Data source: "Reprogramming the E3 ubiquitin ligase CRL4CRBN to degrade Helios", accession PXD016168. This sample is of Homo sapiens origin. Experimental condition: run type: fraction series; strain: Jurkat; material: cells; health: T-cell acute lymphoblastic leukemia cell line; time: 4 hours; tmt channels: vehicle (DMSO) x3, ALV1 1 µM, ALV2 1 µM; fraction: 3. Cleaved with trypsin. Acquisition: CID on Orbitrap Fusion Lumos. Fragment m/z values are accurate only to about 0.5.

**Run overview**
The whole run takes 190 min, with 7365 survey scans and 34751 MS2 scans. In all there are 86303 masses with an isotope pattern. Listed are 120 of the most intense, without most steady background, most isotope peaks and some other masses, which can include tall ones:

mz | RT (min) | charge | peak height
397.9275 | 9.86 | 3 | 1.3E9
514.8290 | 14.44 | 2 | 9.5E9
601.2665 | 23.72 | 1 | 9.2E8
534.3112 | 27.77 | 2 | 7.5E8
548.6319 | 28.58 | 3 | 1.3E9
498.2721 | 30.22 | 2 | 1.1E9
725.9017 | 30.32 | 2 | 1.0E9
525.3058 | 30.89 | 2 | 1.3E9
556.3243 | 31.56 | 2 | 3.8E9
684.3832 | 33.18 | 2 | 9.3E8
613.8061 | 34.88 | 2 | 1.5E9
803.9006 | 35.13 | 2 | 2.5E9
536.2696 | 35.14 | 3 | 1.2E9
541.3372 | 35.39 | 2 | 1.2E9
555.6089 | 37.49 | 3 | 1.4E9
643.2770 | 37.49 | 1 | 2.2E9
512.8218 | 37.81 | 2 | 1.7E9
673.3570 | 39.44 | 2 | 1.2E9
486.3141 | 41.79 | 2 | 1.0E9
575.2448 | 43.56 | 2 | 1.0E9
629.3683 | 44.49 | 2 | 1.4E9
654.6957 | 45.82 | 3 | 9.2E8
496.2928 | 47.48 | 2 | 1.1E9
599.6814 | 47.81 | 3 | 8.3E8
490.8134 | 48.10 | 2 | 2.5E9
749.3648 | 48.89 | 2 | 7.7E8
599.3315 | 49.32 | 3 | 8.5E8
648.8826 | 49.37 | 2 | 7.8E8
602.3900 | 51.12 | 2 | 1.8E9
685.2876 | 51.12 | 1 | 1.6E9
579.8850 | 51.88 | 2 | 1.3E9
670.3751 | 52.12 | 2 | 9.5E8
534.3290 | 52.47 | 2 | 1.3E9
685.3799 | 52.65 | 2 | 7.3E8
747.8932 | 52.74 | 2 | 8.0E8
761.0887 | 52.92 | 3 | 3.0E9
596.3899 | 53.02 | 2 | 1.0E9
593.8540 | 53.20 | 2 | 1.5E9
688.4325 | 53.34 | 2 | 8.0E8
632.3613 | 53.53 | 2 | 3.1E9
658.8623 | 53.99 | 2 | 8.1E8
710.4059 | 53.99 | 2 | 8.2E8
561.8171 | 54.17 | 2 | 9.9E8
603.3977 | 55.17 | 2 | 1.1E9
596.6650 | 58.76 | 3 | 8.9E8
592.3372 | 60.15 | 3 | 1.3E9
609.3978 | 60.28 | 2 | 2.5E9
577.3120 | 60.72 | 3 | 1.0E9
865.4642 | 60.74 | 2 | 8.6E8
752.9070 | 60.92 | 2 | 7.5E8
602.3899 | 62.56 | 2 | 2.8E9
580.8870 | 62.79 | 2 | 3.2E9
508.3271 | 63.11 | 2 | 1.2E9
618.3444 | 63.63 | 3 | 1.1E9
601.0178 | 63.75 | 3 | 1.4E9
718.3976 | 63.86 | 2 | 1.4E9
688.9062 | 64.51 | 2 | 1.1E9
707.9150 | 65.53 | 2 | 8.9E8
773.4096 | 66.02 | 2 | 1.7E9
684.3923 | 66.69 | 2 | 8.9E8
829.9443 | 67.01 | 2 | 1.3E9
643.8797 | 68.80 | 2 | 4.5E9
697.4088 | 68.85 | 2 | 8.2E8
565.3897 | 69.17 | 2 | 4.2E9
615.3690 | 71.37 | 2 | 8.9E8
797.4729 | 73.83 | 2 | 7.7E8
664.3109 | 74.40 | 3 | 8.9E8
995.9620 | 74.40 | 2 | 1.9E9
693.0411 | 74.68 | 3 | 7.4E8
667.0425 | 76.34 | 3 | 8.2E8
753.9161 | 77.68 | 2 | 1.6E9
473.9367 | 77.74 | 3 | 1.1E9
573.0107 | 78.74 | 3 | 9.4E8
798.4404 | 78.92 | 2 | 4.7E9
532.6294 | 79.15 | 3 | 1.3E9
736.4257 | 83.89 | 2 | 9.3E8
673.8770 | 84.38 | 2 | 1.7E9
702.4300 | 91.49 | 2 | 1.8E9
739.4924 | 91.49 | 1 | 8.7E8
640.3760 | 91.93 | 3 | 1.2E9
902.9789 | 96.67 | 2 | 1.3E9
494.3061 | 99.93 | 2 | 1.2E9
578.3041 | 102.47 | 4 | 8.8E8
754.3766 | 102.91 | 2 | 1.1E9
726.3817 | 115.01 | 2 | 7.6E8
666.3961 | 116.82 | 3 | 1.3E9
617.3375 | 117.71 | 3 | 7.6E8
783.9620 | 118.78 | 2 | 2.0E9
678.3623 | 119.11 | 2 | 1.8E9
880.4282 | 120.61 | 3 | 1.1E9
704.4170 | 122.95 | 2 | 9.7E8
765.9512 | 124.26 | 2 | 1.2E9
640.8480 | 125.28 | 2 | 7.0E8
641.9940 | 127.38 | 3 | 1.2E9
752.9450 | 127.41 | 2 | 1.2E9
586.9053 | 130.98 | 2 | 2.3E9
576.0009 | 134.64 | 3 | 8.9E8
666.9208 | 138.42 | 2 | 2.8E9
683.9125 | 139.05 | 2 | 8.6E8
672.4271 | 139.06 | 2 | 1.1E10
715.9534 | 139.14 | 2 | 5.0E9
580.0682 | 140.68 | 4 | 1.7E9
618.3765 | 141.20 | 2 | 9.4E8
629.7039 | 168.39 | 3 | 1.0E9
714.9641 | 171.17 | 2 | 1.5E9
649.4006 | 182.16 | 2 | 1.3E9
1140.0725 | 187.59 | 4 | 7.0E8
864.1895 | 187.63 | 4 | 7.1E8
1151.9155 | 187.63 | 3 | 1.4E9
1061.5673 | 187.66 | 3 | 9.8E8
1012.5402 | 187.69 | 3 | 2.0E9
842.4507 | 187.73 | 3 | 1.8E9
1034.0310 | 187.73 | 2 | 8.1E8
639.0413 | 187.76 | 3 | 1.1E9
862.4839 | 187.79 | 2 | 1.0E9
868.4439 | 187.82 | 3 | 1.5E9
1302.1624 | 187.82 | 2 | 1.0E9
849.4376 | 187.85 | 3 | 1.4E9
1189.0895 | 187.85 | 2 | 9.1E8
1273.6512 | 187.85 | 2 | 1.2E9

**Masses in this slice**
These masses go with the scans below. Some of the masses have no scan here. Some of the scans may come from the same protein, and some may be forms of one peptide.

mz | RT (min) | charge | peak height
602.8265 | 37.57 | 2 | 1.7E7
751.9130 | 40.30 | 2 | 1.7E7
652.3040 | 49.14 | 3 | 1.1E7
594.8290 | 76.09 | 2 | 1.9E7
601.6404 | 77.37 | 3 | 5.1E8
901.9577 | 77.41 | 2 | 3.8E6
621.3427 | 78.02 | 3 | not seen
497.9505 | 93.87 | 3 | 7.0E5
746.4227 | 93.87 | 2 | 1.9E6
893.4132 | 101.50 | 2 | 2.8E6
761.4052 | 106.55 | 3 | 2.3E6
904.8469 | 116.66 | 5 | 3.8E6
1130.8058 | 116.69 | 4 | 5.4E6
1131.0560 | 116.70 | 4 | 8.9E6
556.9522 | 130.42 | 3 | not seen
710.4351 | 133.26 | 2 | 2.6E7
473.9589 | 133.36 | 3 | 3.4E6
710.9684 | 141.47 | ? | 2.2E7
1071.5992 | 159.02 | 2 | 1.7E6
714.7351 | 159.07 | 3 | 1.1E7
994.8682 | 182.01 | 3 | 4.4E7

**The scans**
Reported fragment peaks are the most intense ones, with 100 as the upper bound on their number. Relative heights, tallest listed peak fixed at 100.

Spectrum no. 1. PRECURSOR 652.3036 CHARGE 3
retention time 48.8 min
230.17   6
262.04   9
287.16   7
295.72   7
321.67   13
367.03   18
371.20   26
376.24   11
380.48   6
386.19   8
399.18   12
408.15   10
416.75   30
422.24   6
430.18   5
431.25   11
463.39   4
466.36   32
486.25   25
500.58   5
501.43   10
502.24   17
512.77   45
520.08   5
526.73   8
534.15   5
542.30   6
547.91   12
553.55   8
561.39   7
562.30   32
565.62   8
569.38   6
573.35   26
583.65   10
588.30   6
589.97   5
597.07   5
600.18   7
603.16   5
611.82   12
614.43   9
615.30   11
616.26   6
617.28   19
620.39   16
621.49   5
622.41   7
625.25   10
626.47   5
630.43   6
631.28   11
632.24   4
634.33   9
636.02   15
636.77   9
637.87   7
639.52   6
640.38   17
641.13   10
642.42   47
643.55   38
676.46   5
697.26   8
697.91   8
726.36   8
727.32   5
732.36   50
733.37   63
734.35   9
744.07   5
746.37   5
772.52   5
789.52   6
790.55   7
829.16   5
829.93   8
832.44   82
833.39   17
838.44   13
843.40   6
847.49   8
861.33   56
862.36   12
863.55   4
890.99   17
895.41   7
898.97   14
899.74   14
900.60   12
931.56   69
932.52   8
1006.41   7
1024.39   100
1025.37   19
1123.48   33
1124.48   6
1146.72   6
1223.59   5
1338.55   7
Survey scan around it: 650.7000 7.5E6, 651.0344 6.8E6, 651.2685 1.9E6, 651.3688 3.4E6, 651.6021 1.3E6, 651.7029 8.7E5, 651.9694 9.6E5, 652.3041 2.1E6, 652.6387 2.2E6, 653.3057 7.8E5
Matches:
1. [TMT6plex]-NSAAC[Carbamidomethyl]VVYEDMSHSR, confident
Protein: T-cell antigen CD7 (CD7, P09564)
Matched peaks: 1024.39: y8, 832.44: b6, 931.56: b7, 733.37: b5, 861.33: y7, 732.36: y6, 512.77: y8^2, 1123.48: y9, 562.30: y9^2, 466.36: b7^2, 416.75: b6^2, 573.35: b4, 486.25: y4, 617.28: y5, 1025.37: y8 isotope, 502.24: b3, 890.99: b14^2, 833.39: b6 isotope, 838.44: b13-H2O^2, 611.82: y10^2, 399.18: y3, 547.91: b8^2, 862.36: y7 isotope, 431.25: b2, 262.04: y2, 734.35: b5 isotope, 726.36: b11-H2O^2, 847.49: b13^2, 932.52: b7 isotope, 1338.55: b10, 1006.41: y8-H2O, 1124.48: y9 isotope, 1223.59: b9

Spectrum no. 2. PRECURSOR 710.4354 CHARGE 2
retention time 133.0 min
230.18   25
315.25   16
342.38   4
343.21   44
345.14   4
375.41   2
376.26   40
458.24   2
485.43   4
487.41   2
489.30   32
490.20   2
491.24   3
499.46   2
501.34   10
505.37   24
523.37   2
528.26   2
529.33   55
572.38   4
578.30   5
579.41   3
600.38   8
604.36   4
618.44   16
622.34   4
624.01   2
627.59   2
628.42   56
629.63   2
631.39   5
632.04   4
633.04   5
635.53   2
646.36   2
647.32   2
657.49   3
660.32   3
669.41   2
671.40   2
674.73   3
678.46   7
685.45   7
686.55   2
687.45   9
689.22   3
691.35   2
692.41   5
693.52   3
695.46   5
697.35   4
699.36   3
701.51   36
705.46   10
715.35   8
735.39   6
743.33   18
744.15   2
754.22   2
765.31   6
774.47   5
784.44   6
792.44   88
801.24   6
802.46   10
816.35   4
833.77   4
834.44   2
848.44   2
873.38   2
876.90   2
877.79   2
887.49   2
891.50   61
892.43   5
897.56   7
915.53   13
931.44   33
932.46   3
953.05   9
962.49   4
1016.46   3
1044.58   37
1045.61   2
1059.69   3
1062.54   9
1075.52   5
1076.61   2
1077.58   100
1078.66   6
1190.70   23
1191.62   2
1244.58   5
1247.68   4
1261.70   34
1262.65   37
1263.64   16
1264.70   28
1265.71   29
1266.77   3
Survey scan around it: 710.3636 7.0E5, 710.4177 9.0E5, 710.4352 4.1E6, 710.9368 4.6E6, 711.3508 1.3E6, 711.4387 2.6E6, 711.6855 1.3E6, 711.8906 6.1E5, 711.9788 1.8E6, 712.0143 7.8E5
Matches:
1. [TMT6plex]-LWVSSLEK[TMT6plex], confident
Protein: Cyclic AMP-dependent transcription factor ATF-7 (ATF7, P17544)
Matched peaks: 1077.58: y7, 792.44: y5, 891.50: y6, 628.42: b3, 529.33: b2, 343.21: b1, 376.26: y1, 1044.58: b7, 701.51: precursor-H2O^2, 505.37: y2, 618.44: y3, 315.25: a1, 915.53: b6, 705.46: y4, 802.46: b5, 501.34: a2, 687.45: y4-H2O or a4, 715.35: b4, 897.56: b6-H2O, 784.44: b5-H2O, 1078.66: y7 isotope, 892.43: y6 isotope, 697.35: b4-H2O, 1059.69: y7-H2O, 1045.61: b7 isotope

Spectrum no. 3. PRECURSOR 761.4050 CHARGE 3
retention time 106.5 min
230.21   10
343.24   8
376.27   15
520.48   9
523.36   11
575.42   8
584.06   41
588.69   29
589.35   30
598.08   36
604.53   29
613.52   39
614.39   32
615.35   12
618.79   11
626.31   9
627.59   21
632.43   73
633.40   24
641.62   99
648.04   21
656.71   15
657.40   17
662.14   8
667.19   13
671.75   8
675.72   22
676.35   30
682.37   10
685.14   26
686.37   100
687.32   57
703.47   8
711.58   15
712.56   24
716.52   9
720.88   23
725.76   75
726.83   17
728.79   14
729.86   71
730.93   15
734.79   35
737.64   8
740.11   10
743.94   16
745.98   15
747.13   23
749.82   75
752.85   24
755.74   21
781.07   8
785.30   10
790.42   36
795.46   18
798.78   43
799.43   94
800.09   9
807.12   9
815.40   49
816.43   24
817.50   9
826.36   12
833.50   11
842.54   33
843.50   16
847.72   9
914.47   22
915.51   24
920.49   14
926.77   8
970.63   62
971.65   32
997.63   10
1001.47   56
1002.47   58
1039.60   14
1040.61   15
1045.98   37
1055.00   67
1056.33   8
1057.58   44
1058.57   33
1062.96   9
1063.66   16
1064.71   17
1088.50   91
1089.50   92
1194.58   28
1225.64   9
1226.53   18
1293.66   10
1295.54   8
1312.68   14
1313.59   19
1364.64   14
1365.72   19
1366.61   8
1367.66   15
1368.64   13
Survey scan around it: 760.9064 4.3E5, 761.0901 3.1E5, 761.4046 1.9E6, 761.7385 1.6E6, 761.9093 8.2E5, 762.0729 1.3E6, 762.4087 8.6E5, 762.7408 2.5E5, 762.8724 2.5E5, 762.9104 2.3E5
Matches:
1. [TMT6plex]-LTSTPLQSHSSVEPWLDR, confident
Protein: Disco-interacting protein 2 homolog A (DIP2A, Q14689)
Matched peaks: 686.37: y5, 641.62: b10^2, 1088.50: y9, 632.43: b4, 1055.00: b17^2, 970.63: b7 or y17^2, 687.32: y5 isotope, 1001.47: y8, 815.40: y6, 1057.58: b8, 798.78: b13^2, 613.52: y10^2, 598.08: b9^2, 734.79: b12^2, 842.54: b6, 1058.57: b8 isotope, 589.35: y4, 685.14: b11^2, 633.40: b4 isotope, 816.43: y6 isotope, 720.88: y12^2, 914.47: y7, 755.74: precursor-H2O^3, 843.50: b6 isotope, 1040.61: b8-NH3, 1039.60: b8-H2O, 1312.68: y11, 847.72: b14^2, 1225.64: y10, 343.24: b1

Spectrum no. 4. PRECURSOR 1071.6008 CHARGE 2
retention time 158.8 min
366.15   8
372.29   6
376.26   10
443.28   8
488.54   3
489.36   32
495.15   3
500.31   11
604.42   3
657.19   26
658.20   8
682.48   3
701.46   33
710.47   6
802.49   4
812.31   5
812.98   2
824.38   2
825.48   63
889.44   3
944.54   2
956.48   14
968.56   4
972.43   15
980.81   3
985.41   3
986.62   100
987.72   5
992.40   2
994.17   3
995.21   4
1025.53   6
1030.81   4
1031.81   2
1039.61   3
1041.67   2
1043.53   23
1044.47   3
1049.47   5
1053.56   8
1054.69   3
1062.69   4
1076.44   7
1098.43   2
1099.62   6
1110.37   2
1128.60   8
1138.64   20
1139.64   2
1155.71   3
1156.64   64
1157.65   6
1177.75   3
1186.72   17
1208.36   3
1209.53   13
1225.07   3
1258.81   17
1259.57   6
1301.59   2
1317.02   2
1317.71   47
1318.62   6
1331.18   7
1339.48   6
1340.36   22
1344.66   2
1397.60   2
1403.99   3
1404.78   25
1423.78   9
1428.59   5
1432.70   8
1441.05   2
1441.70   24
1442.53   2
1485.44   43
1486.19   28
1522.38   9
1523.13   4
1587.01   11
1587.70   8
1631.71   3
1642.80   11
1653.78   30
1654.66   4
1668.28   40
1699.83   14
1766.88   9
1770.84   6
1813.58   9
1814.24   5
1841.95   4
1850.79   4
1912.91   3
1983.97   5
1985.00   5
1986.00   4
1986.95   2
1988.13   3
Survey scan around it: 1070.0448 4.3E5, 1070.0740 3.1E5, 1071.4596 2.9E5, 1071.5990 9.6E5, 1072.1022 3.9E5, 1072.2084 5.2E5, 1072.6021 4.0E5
Matches:
1. [TMT6plex]-AAAGPLDMSLPSTPDIK[TMT6plex], confident
Protein: Cyclic AMP-dependent transcription factor ATF-7 (ATF7, P17544)
Matched peaks: 986.62: y7, 1156.64: b10, 825.48: b7, 1317.71: y10, 701.46: y4, 489.36: y2, 1653.78: b15, 1441.70: b13, 1043.53: b9, 1138.64: b10-H2O, 1186.72: y9, 956.48: b8, 1699.83: y14, 500.31: b4, 1642.80: y13, 376.26: y1, 1423.78: b13-H2O, 1766.88: b16, 1128.60: a10, 443.28: b3, 1432.70: y11, 1318.62: y10 isotope, 372.29: b2, 1099.62: y8, 1157.65: b10 isotope, 710.47: b6, 1025.53: b9-H2O, 987.72: y7 isotope, 802.49: y5, 1062.69: precursor-H2O^2, 968.56: y7-H2O, 1654.66: b15 isotope, 1841.95: y16, 889.44: y6, 1044.47: b9 isotope, 682.48: a6, 604.42: y3, 1139.64: b10-H2O isotope, 1442.53: b13 isotope

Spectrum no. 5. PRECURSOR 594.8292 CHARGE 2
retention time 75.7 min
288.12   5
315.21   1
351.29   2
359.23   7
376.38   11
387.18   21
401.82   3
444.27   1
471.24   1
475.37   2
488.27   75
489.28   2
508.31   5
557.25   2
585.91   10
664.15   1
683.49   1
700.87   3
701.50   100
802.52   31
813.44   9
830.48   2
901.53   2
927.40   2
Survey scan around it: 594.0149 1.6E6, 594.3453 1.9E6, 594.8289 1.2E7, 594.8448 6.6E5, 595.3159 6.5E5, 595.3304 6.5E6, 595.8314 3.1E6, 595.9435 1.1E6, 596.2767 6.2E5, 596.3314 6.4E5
Matches:
1. [Acetyl]-MNVTPEVK[TMT6plex], confident
Protein: G patch domain-containing protein 4 (GPATCH4, Q5T3I0)
Matched peaks: 701.50: y4, 488.27: b4, 802.52: y5, 387.18: b3, 376.38: y1, 585.91: precursor-H2O^2, 813.44: b7, 288.12: b2, 508.31: y7^2, 401.82: y5^2, 557.25: a5, 351.29: y4^2, 475.37: y2, 489.28: b4 isotope, 683.49: y4-H2O, 471.24: b4-NH3

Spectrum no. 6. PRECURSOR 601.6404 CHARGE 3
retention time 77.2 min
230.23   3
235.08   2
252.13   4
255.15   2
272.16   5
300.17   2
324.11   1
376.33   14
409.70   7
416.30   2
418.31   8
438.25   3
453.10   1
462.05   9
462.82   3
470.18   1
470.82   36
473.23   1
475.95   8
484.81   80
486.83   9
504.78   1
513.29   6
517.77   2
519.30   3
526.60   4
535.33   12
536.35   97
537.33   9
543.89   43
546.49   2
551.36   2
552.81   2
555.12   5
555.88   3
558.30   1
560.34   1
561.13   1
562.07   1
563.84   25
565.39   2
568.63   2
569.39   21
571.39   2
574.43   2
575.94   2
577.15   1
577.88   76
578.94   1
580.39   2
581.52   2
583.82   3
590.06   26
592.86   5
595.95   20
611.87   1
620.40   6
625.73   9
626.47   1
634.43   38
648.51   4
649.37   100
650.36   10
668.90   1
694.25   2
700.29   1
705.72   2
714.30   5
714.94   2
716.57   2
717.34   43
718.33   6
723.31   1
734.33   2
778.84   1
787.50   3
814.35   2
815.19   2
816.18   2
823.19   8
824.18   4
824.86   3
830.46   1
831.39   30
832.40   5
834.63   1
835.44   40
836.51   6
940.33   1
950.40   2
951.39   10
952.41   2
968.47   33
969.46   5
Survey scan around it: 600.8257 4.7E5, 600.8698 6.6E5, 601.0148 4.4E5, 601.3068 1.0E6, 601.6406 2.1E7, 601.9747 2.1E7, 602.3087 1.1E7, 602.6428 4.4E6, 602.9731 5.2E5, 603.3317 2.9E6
Matches:
1. [TMT6plex]-WGEDNHWIC[Carbamidomethyl]K[TMT6plex], confident
Protein: Tubulin--tyrosine ligase-like protein 12 (TTLL12, Q14166)
Matched peaks: 649.37: y3, 536.35: y2, 484.81: b6^2, 577.88: b7^2, 717.34: b4, 543.89: y6^2, 835.44: y4, 634.43: b8^2, 968.47: b6, 831.39: b5, 595.95: precursor-H2O^3, 376.33: y1, 951.39: b6-NH3, 650.36: y3 isotope, 537.33: y2 isotope, 625.73: b8-H2O^2 or b8-NH3^2, 486.83: y5^2, 418.31: y4^2, 836.51: y4 isotope, 718.33: b4 isotope, 969.46: b6 isotope, 714.30: b9^2, 832.40: b5 isotope, 519.30: y2-NH3, 952.41: b6-NH3 isotope

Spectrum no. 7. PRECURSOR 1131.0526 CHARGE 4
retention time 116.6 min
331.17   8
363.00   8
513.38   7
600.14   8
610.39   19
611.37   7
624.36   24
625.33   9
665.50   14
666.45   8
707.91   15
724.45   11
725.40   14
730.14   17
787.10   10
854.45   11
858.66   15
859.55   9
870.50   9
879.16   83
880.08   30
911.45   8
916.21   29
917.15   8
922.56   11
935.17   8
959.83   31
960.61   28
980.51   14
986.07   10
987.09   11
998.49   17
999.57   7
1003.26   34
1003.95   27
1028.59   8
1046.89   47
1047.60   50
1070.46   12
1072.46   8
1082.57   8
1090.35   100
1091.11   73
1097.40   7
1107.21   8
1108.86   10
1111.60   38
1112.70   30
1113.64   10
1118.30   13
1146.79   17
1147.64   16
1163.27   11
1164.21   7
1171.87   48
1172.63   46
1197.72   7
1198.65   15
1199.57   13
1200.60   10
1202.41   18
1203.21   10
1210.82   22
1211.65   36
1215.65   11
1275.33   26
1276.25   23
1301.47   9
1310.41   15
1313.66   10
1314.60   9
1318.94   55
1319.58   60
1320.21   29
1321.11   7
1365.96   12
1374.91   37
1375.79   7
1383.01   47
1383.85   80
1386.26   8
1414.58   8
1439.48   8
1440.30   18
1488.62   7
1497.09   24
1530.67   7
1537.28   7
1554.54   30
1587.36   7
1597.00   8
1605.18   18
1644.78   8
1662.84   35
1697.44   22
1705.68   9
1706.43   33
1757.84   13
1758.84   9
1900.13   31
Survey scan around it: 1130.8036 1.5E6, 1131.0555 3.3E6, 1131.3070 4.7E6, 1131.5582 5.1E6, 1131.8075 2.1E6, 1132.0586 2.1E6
Matches:
1. [TMT6plex]-TPPVTEGSLSDTDN[Deamidated]LQSEQLSSSSDGSLESYQNLNPHK[TMT6plex], leaning
2. [TMT6plex]-TPPVTEGSLSDTDNLQSEQLSSSSDGSLESYQN[Deamidated]LNPHK[TMT6plex], doubtful
Protein: Sentrin-specific protease 7 (SENP7, Q9BQF6), if the peptide is right
Matched peaks under the best match: 1090.35: y18^2, 1318.94: y22^2, 1171.87: b20^2, 1046.89: y17^2, 1383.01: y23^2, 1111.60: b9, 1003.26: y16^2, 959.83: y24^3 or y15^2, 1112.70: b9 isotope, 1554.54: y26^2, 916.21: y14^2 or y23-H2O^3, 1275.33: y21^2, 624.36: b4, 1497.09: y25^2, 1210.82: y20^2, 610.39: y3, 1605.18: y27^2, 1146.79: y19^2, 730.14: y10^2, 998.49: b8, 858.66: y13^2, 1198.65: b10, 725.40: b5, 665.50: y9^2, 980.51: b8-H2O, 1199.57: b10 isotope, 1757.84: b15, 1070.46: y27^3, 1163.27: b20-H2O^2, 1215.65: b21^2, 724.45: y4, 854.45: b6, 1313.66: b11, 1108.86: y28^3, 1314.60: b11 isotope, 1705.68: y29^2, 1758.84: b15 isotope, 625.33: b4 isotope, 1439.48: y24^2, 1644.78: b14, 1597.00: b29^2, 1414.58: b12, 331.17: b1, 911.45: b7, 363.00: y4^2, 611.37: y3 isotope, 513.38: y2, 999.57: b8 isotope

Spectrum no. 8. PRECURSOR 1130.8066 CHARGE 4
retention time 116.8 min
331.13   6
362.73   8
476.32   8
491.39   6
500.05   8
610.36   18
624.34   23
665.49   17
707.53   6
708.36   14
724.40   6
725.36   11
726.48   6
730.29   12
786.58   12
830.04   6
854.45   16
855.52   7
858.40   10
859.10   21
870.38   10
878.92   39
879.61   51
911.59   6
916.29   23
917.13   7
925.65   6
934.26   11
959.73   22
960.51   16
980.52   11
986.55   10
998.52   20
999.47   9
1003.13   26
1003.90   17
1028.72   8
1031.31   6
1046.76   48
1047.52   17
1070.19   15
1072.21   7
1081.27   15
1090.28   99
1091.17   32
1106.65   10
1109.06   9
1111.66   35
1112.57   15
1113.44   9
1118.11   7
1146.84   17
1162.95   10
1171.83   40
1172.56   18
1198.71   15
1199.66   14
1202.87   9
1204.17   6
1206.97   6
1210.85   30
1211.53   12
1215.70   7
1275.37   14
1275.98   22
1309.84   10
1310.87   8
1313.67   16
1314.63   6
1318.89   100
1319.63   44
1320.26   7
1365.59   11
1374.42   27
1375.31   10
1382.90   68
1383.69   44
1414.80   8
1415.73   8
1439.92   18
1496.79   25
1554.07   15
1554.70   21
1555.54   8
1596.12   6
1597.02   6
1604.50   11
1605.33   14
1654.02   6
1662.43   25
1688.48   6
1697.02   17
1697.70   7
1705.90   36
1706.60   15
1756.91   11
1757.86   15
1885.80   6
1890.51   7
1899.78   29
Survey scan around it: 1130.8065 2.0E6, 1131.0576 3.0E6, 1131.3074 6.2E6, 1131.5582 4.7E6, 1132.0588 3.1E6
Matches:
1. [TMT6plex]-TPPVTEGSLSDTDNLQSEQLSSSSDGSLESYQNLNPHK[TMT6plex], confident
Protein: Sentrin-specific protease 7 (SENP7, Q9BQF6)
Matched peaks: 1318.89: y22^2, 1090.28: y18^2, 1382.90: y23^2, 879.61: y22^3, 1046.76: y17^2, 1171.83: b20^2, 878.92: b15^2, 1111.66: b9, 1210.85: y20^2, 1003.13: y16^2, 624.34: b4, 916.29: y14^2 or y23-H2O^3, 998.52: b8, 610.36: y3, 1146.84: y19^2, 665.49: y9^2, 854.45: b6, 1313.67: b11, 1112.57: b9 isotope, 1198.71: b10, 1554.07: y26^2, 1070.19: y27^3, 1199.66: b10 isotope, 1275.37: y21^2, 786.58: y11^2, 725.36: b5, 1604.50: y27^2, 1756.91: b15, 980.52: b8-H2O, 858.40: y13^2, 1309.84: y22-H2O^2, 999.47: b8 isotope, 362.73: y4^2, 1414.80: b12, 1415.73: b12 isotope, 476.32: y6^2, 855.52: b6 isotope, 830.04: y12^2, 911.59: b7, 1314.63: b11 isotope, 331.13: b1, 724.40: y4, 726.48: b5 isotope, 1204.17: y31^3

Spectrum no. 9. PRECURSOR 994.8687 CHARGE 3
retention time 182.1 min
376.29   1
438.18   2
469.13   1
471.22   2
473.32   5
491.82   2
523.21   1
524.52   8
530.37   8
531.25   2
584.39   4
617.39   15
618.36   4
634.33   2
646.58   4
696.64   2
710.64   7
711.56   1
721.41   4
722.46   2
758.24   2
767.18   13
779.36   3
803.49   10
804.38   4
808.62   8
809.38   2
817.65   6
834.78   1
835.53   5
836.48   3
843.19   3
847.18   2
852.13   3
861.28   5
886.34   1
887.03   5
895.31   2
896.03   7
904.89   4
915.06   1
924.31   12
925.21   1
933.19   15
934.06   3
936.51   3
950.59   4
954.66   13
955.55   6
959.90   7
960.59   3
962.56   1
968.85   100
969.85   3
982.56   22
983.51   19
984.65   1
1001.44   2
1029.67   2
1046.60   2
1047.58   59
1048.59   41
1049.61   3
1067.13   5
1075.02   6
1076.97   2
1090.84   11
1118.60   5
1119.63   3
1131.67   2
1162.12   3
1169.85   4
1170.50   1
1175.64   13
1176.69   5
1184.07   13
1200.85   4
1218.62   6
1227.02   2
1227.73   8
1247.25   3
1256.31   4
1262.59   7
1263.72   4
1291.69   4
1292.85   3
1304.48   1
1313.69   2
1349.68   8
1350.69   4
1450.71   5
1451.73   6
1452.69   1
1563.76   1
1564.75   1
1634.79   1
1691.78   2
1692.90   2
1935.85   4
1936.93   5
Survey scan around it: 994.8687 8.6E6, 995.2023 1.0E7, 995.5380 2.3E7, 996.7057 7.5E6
Matches:
1. [TMT6plex]-QLLHNFPPDQLTSSGAPFWSGPK[TMT6plex], confident
Protein: Ubiquitin-like modifier-activating enzyme 1 (UBA1, P22314)
Matched peaks: 968.85: b16^2, 1047.58: y7, 1048.59: y7 isotope, 982.56: b6, 617.39: y4, 933.19: b15^2, 1184.07: b19^2, 954.66: a6, 1175.64: y9, 767.18: b11^2, 924.31: b15-H2O^2 or b15-NH3^2, 1090.84: b18^2, 803.49: y5, 524.52: y7^2, 530.37: y3, 1349.68: y11, 1262.59: y10, 835.53: b5, 1118.60: y8, 473.32: y2, 1176.69: b8, 1450.71: y12, 1350.69: y11 isotope, 618.36: y4 isotope, 1291.69: b9, 950.59: y6, 804.38: y5 isotope, 584.39: b3, 721.41: b4, 1119.63: y8 isotope, 1292.85: b9 isotope, 836.48: b5 isotope, 1131.67: y19^2, 531.25: y3 isotope, 722.46: b4 isotope, 376.29: y1

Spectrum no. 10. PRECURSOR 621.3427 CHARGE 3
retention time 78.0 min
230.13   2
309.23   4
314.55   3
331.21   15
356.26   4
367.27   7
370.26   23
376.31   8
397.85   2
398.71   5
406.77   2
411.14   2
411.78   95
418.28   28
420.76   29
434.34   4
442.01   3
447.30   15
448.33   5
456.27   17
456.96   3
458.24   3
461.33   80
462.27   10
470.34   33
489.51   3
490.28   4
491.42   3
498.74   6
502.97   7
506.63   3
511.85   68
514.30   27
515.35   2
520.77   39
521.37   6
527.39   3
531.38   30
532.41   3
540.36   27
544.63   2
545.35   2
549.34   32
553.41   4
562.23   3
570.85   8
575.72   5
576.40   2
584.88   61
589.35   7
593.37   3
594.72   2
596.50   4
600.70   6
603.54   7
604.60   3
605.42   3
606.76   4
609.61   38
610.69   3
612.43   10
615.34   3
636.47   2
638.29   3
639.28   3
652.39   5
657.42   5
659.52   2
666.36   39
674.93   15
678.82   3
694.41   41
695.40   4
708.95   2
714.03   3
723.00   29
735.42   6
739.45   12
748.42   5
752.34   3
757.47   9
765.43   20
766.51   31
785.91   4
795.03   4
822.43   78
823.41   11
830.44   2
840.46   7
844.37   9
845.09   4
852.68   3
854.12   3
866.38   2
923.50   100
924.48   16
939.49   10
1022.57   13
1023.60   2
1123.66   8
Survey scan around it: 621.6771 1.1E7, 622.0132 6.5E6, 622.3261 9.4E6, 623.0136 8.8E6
Matches:
1. [TMT6plex]-HFPQTVTGAYLSGVR, confident
Protein: Lysine-specific histone demethylase 2 (KDM1B, Q8NB78)
Matched peaks: 923.50: y9, 411.78: y8^2, 822.43: y8, 511.85: y10^2, 584.88: b9^2, 694.41: y6, 666.36: b10^2, 520.77: b7^2, 470.34: b6^2, 549.34: b8^2, 766.51: b12^2, 531.38: y5, 420.76: b5^2, 723.00: b11^2, 418.28: y4, 540.36: b8-H2O^2, 514.30: b2, 370.26: b4^2, 765.43: y7, 924.48: y9 isotope, 331.21: y3, 674.93: y13^2, 1022.57: y10, 739.45: b4, 939.49: b6, 757.47: b12-H2O^2, 844.37: b14^2, 1123.66: y11, 367.27: b1, 840.46: b5, 695.40: y6 isotope, 593.37: b3-H2O, 532.41: y5 isotope, 515.35: b2 isotope

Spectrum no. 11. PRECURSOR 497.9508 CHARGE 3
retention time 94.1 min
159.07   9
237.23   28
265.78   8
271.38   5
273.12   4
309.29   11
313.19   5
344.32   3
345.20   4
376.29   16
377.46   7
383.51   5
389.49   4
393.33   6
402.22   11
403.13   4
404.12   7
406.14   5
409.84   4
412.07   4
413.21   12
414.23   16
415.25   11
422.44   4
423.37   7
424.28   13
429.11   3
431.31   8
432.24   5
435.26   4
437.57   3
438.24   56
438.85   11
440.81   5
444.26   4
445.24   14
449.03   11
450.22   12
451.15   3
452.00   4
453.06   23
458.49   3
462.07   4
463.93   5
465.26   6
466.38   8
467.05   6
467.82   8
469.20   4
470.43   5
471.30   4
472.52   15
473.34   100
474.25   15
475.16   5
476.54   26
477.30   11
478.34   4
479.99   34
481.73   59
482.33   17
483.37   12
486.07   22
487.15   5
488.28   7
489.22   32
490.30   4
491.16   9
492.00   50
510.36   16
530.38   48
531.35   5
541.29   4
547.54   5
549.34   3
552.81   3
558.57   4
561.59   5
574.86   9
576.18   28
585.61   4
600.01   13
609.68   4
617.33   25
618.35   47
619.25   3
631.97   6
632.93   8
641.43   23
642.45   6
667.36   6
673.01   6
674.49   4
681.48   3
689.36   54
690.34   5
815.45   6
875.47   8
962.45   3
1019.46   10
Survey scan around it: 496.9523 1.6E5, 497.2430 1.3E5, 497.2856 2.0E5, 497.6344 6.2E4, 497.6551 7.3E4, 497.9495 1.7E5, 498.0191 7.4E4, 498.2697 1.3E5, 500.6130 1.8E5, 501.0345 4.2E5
Compared with scan 9, the neutral mass is about 1490.75 Da lighter. Recurring here: scan 9's y1, y2, y3 and y4. Moved by the same mass, divided by the ion's charge: that scan's b18^2 to 345.20 (b5^2 here), b19^2 to 438.24 (b6^2 here).
Matches:
1. [TMT6plex]-SGAPFWSGPK[TMT6plex], confident
Protein: Ubiquitin-like modifier-activating enzyme 1 (UBA1, P22314)
Matched peaks: 473.34: y2, 481.73: b7^2, 438.24: b6^2, 689.36: b5, 492.00: precursor-H2O^3, 530.38: y3, 237.23: y2^2, 617.33: y4, 376.29: y1, 510.36: b8^2, 474.25: y2 isotope, 445.24: b3, 402.22: y5^2, 309.29: y4^2, 1019.46: b8, 159.07: imm. W, 265.78: y3^2, 875.47: b6, 690.34: b5 isotope, 531.35: y3 isotope, 345.20: b5^2, 962.45: b7

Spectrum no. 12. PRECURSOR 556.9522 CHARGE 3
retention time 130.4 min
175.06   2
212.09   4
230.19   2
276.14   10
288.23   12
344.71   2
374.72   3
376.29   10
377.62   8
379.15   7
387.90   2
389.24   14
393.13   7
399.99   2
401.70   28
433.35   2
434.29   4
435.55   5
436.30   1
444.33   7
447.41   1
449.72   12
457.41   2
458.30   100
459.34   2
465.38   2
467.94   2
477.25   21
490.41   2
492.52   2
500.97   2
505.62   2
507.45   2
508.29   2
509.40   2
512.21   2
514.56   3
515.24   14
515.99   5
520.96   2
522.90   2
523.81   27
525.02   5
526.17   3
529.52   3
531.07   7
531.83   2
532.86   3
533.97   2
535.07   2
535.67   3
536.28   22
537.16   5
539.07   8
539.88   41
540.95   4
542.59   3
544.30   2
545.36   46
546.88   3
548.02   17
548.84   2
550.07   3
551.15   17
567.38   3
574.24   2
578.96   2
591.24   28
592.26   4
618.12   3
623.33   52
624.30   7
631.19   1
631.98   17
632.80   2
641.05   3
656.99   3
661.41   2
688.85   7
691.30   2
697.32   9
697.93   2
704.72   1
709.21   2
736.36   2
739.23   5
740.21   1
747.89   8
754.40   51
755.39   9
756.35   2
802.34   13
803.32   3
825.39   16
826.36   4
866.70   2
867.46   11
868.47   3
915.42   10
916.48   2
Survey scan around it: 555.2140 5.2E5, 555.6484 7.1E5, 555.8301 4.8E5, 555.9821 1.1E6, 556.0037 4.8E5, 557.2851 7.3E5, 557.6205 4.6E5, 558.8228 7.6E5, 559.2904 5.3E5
Matches:
1. [TMT6plex]-SC[Carbamidomethyl]NPNLMSFITR, confident
Protein: Serine incorporator 3 (SERINC3, Q13530)
Matched peaks: 458.30: b6^2, 623.33: y5, 754.40: y6, 539.88: y9^2, 401.70: b5^2, 591.24: b3, 523.81: b7^2, 536.28: y4, 477.25: b2, 551.15: precursor-H2O^3, 631.98: b9-H2O^2, 389.24: y3, 802.34: b5, 867.46: y7, 915.42: b6, 276.14: y2, 697.32: b10^2, 755.39: y6 isotope, 377.62: y6^2, 747.89: b11^2, 624.30: y5 isotope, 537.16: y4 isotope, 592.26: b3 isotope, 434.29: y7^2, 567.38: b8^2, 803.32: b5 isotope, 868.47: y7 isotope, 175.06: y1, 736.36: y6-H2O, 916.48: b6 isotope

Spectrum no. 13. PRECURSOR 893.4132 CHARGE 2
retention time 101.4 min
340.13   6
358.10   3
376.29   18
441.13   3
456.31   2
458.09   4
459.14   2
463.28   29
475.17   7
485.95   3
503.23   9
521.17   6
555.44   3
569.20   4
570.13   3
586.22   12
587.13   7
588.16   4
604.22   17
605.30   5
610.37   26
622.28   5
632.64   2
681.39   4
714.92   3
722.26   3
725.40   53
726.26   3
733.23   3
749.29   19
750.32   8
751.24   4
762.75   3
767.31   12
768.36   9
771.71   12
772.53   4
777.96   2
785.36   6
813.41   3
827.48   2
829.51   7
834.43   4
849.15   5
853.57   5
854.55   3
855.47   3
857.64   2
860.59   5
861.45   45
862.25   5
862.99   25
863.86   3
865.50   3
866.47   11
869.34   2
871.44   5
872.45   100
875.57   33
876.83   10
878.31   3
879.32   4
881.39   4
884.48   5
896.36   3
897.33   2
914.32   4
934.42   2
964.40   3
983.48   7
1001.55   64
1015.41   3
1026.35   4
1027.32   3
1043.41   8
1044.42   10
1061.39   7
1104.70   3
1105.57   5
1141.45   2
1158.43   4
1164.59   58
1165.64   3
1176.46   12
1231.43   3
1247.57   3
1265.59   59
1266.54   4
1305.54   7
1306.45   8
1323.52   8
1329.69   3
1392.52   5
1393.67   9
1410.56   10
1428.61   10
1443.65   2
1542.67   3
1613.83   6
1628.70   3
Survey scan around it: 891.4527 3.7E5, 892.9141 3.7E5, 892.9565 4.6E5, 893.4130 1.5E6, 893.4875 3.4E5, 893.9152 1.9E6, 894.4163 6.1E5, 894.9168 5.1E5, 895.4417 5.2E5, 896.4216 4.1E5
Matches:
1. ENNYTYEFDFSK[TMT6plex], confident
Protein: tRNA (guanine(37)-N(1))-methyltransferase (TRMT5, Q32P41)
Matched peaks: 872.45: y5, 1001.55: y6, 1265.59: y8, 1164.59: y7, 725.40: y4, 463.28: y2, 610.37: y3, 376.29: y1, 604.22: b5-H2O, 1176.46: b9, 767.31: b6-H2O, 771.71: y10^2, 1410.56: b11, 1428.61: y9, 1044.42: b8-NH3, 503.23: b4-H2O, 1393.67: b11-NH3, 1323.52: b10, 1306.45: b10-NH3, 1043.41: b8-H2O, 1061.39: b8, 983.48: y6-H2O, 1305.54: b10-H2O, 785.36: b6, 521.17: b4, 340.13: b3-H2O, 622.28: b5, 1392.52: b11-H2O, 1158.43: b9-H2O, 914.32: b7, 1266.54: y8 isotope, 726.26: y4 isotope, 1542.67: y10, 896.36: b7-H2O, 1247.57: y8-H2O, 1165.64: y7 isotope, 358.10: b3

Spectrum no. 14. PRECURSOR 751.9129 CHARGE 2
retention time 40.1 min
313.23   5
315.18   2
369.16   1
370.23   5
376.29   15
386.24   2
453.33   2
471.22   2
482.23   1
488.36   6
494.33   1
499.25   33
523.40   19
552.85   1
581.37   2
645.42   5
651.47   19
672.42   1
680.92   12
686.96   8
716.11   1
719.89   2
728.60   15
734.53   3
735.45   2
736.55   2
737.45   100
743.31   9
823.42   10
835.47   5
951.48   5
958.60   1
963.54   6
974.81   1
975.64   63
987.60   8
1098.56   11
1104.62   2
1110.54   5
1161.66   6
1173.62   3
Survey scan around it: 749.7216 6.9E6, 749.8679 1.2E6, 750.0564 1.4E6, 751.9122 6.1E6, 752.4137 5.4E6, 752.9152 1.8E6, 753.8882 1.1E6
Matches: none found

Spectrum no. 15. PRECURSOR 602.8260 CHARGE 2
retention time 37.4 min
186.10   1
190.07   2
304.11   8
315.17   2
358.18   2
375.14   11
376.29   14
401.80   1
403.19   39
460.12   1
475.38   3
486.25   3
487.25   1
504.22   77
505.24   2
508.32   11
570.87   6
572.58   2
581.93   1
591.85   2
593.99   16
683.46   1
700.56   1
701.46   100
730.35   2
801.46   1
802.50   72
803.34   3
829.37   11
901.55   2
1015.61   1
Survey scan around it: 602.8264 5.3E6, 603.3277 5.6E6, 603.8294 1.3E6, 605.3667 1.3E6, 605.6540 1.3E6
Relative to scan 5, this peptide measures about 15.99 Da heavier. The peaks in common include that scan's y1, y2, y4, y5 and y7^2. Moved by the same mass: scan 5's b2 to 304.11, b3 to 403.19, b4 to 504.22, b7 to 829.37.
Matches:
1. [Acetyl]-M[Oxidation]NVTPEVK[TMT6plex], confident
Protein: G patch domain-containing protein 4 (GPATCH4, Q5T3I0)
Matched peaks: 701.46: y4, 504.22: b4, 802.50: y5, 403.19: b3, 593.99: precursor-H2O^2, 376.29: y1, 508.32: y7^2, 375.14: a3, 829.37: b7, 304.11: b2, 803.34: y5 isotope, 486.25: b4-H2O, 475.38: y2, 505.24: b4 isotope, 730.35: b6, 190.07: b1, 683.46: y4-H2O

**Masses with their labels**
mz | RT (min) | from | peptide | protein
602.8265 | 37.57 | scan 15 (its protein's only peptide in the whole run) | [Acetyl]-M[Oxidation]NVTPEVK[TMT6plex] | GPATCH4 (rests on one peptide)
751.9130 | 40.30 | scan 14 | unknown | -
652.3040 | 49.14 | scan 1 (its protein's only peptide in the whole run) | [TMT6plex]-NSAAC[Carbamidomethyl]VVYEDMSHSR | CD7 (rests on one peptide)
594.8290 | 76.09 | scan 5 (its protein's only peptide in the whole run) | [Acetyl]-MNVTPEVK[TMT6plex] | GPATCH4 (rests on one peptide)
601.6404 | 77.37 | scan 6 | [TMT6plex]-WGEDNHWIC[Carbamidomethyl]K[TMT6plex] | TTLL12
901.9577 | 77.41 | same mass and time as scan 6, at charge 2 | [TMT6plex]-WGEDNHWIC[Carbamidomethyl]K[TMT6plex] | TTLL12
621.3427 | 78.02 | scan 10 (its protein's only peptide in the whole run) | [TMT6plex]-HFPQTVTGAYLSGVR | KDM1B (rests on one peptide)
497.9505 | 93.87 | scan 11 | [TMT6plex]-SGAPFWSGPK[TMT6plex] | UBA1
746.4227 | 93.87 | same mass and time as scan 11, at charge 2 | [TMT6plex]-SGAPFWSGPK[TMT6plex] | UBA1
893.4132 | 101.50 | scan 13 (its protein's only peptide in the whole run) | ENNYTYEFDFSK[TMT6plex] | TRMT5 (rests on one peptide)
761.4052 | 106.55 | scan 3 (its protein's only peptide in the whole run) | [TMT6plex]-LTSTPLQSHSSVEPWLDR | DIP2A (rests on one peptide)
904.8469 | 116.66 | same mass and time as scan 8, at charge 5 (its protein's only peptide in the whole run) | [TMT6plex]-TPPVTEGSLSDTDNLQSEQLSSSSDGSLESYQNLNPHK[TMT6plex] | SENP7 (rests on one peptide)
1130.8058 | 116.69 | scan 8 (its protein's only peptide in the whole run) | [TMT6plex]-TPPVTEGSLSDTDNLQSEQLSSSSDGSLESYQNLNPHK[TMT6plex] | SENP7 (rests on one peptide)
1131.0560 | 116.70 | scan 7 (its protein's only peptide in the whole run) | [TMT6plex]-TPPVTEGSLSDTDN[Deamidated]LQSEQLSSSSDGSLESYQNLNPHK[TMT6plex] (uncertain) | SENP7, if the peptide is right (rests on one peptide)
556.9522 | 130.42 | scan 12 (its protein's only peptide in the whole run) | [TMT6plex]-SC[Carbamidomethyl]NPNLMSFITR | SERINC3 (rests on one peptide)
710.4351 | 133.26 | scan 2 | [TMT6plex]-LWVSSLEK[TMT6plex] | ATF7
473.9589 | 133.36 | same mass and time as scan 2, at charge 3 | [TMT6plex]-LWVSSLEK[TMT6plex] | ATF7
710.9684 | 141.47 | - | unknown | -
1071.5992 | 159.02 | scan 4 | [TMT6plex]-AAAGPLDMSLPSTPDIK[TMT6plex] | ATF7
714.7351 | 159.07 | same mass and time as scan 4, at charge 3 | [TMT6plex]-AAAGPLDMSLPSTPDIK[TMT6plex] | ATF7
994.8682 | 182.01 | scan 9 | [TMT6plex]-QLLHNFPPDQLTSSGAPFWSGPK[TMT6plex] | UBA1

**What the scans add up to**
- Scans 2 and 4: 2 peptides of Cyclic AMP-dependent transcription factor ATF-7 (ATF7, P17544). These scans cover residues 89-105 and 355-362 of its 483 residues.
- Scans 9 and 11: 2 peptides of Ubiquitin-like modifier-activating enzyme 1 (UBA1, P22314). These scans cover residues 724-746 of its 1058 residues.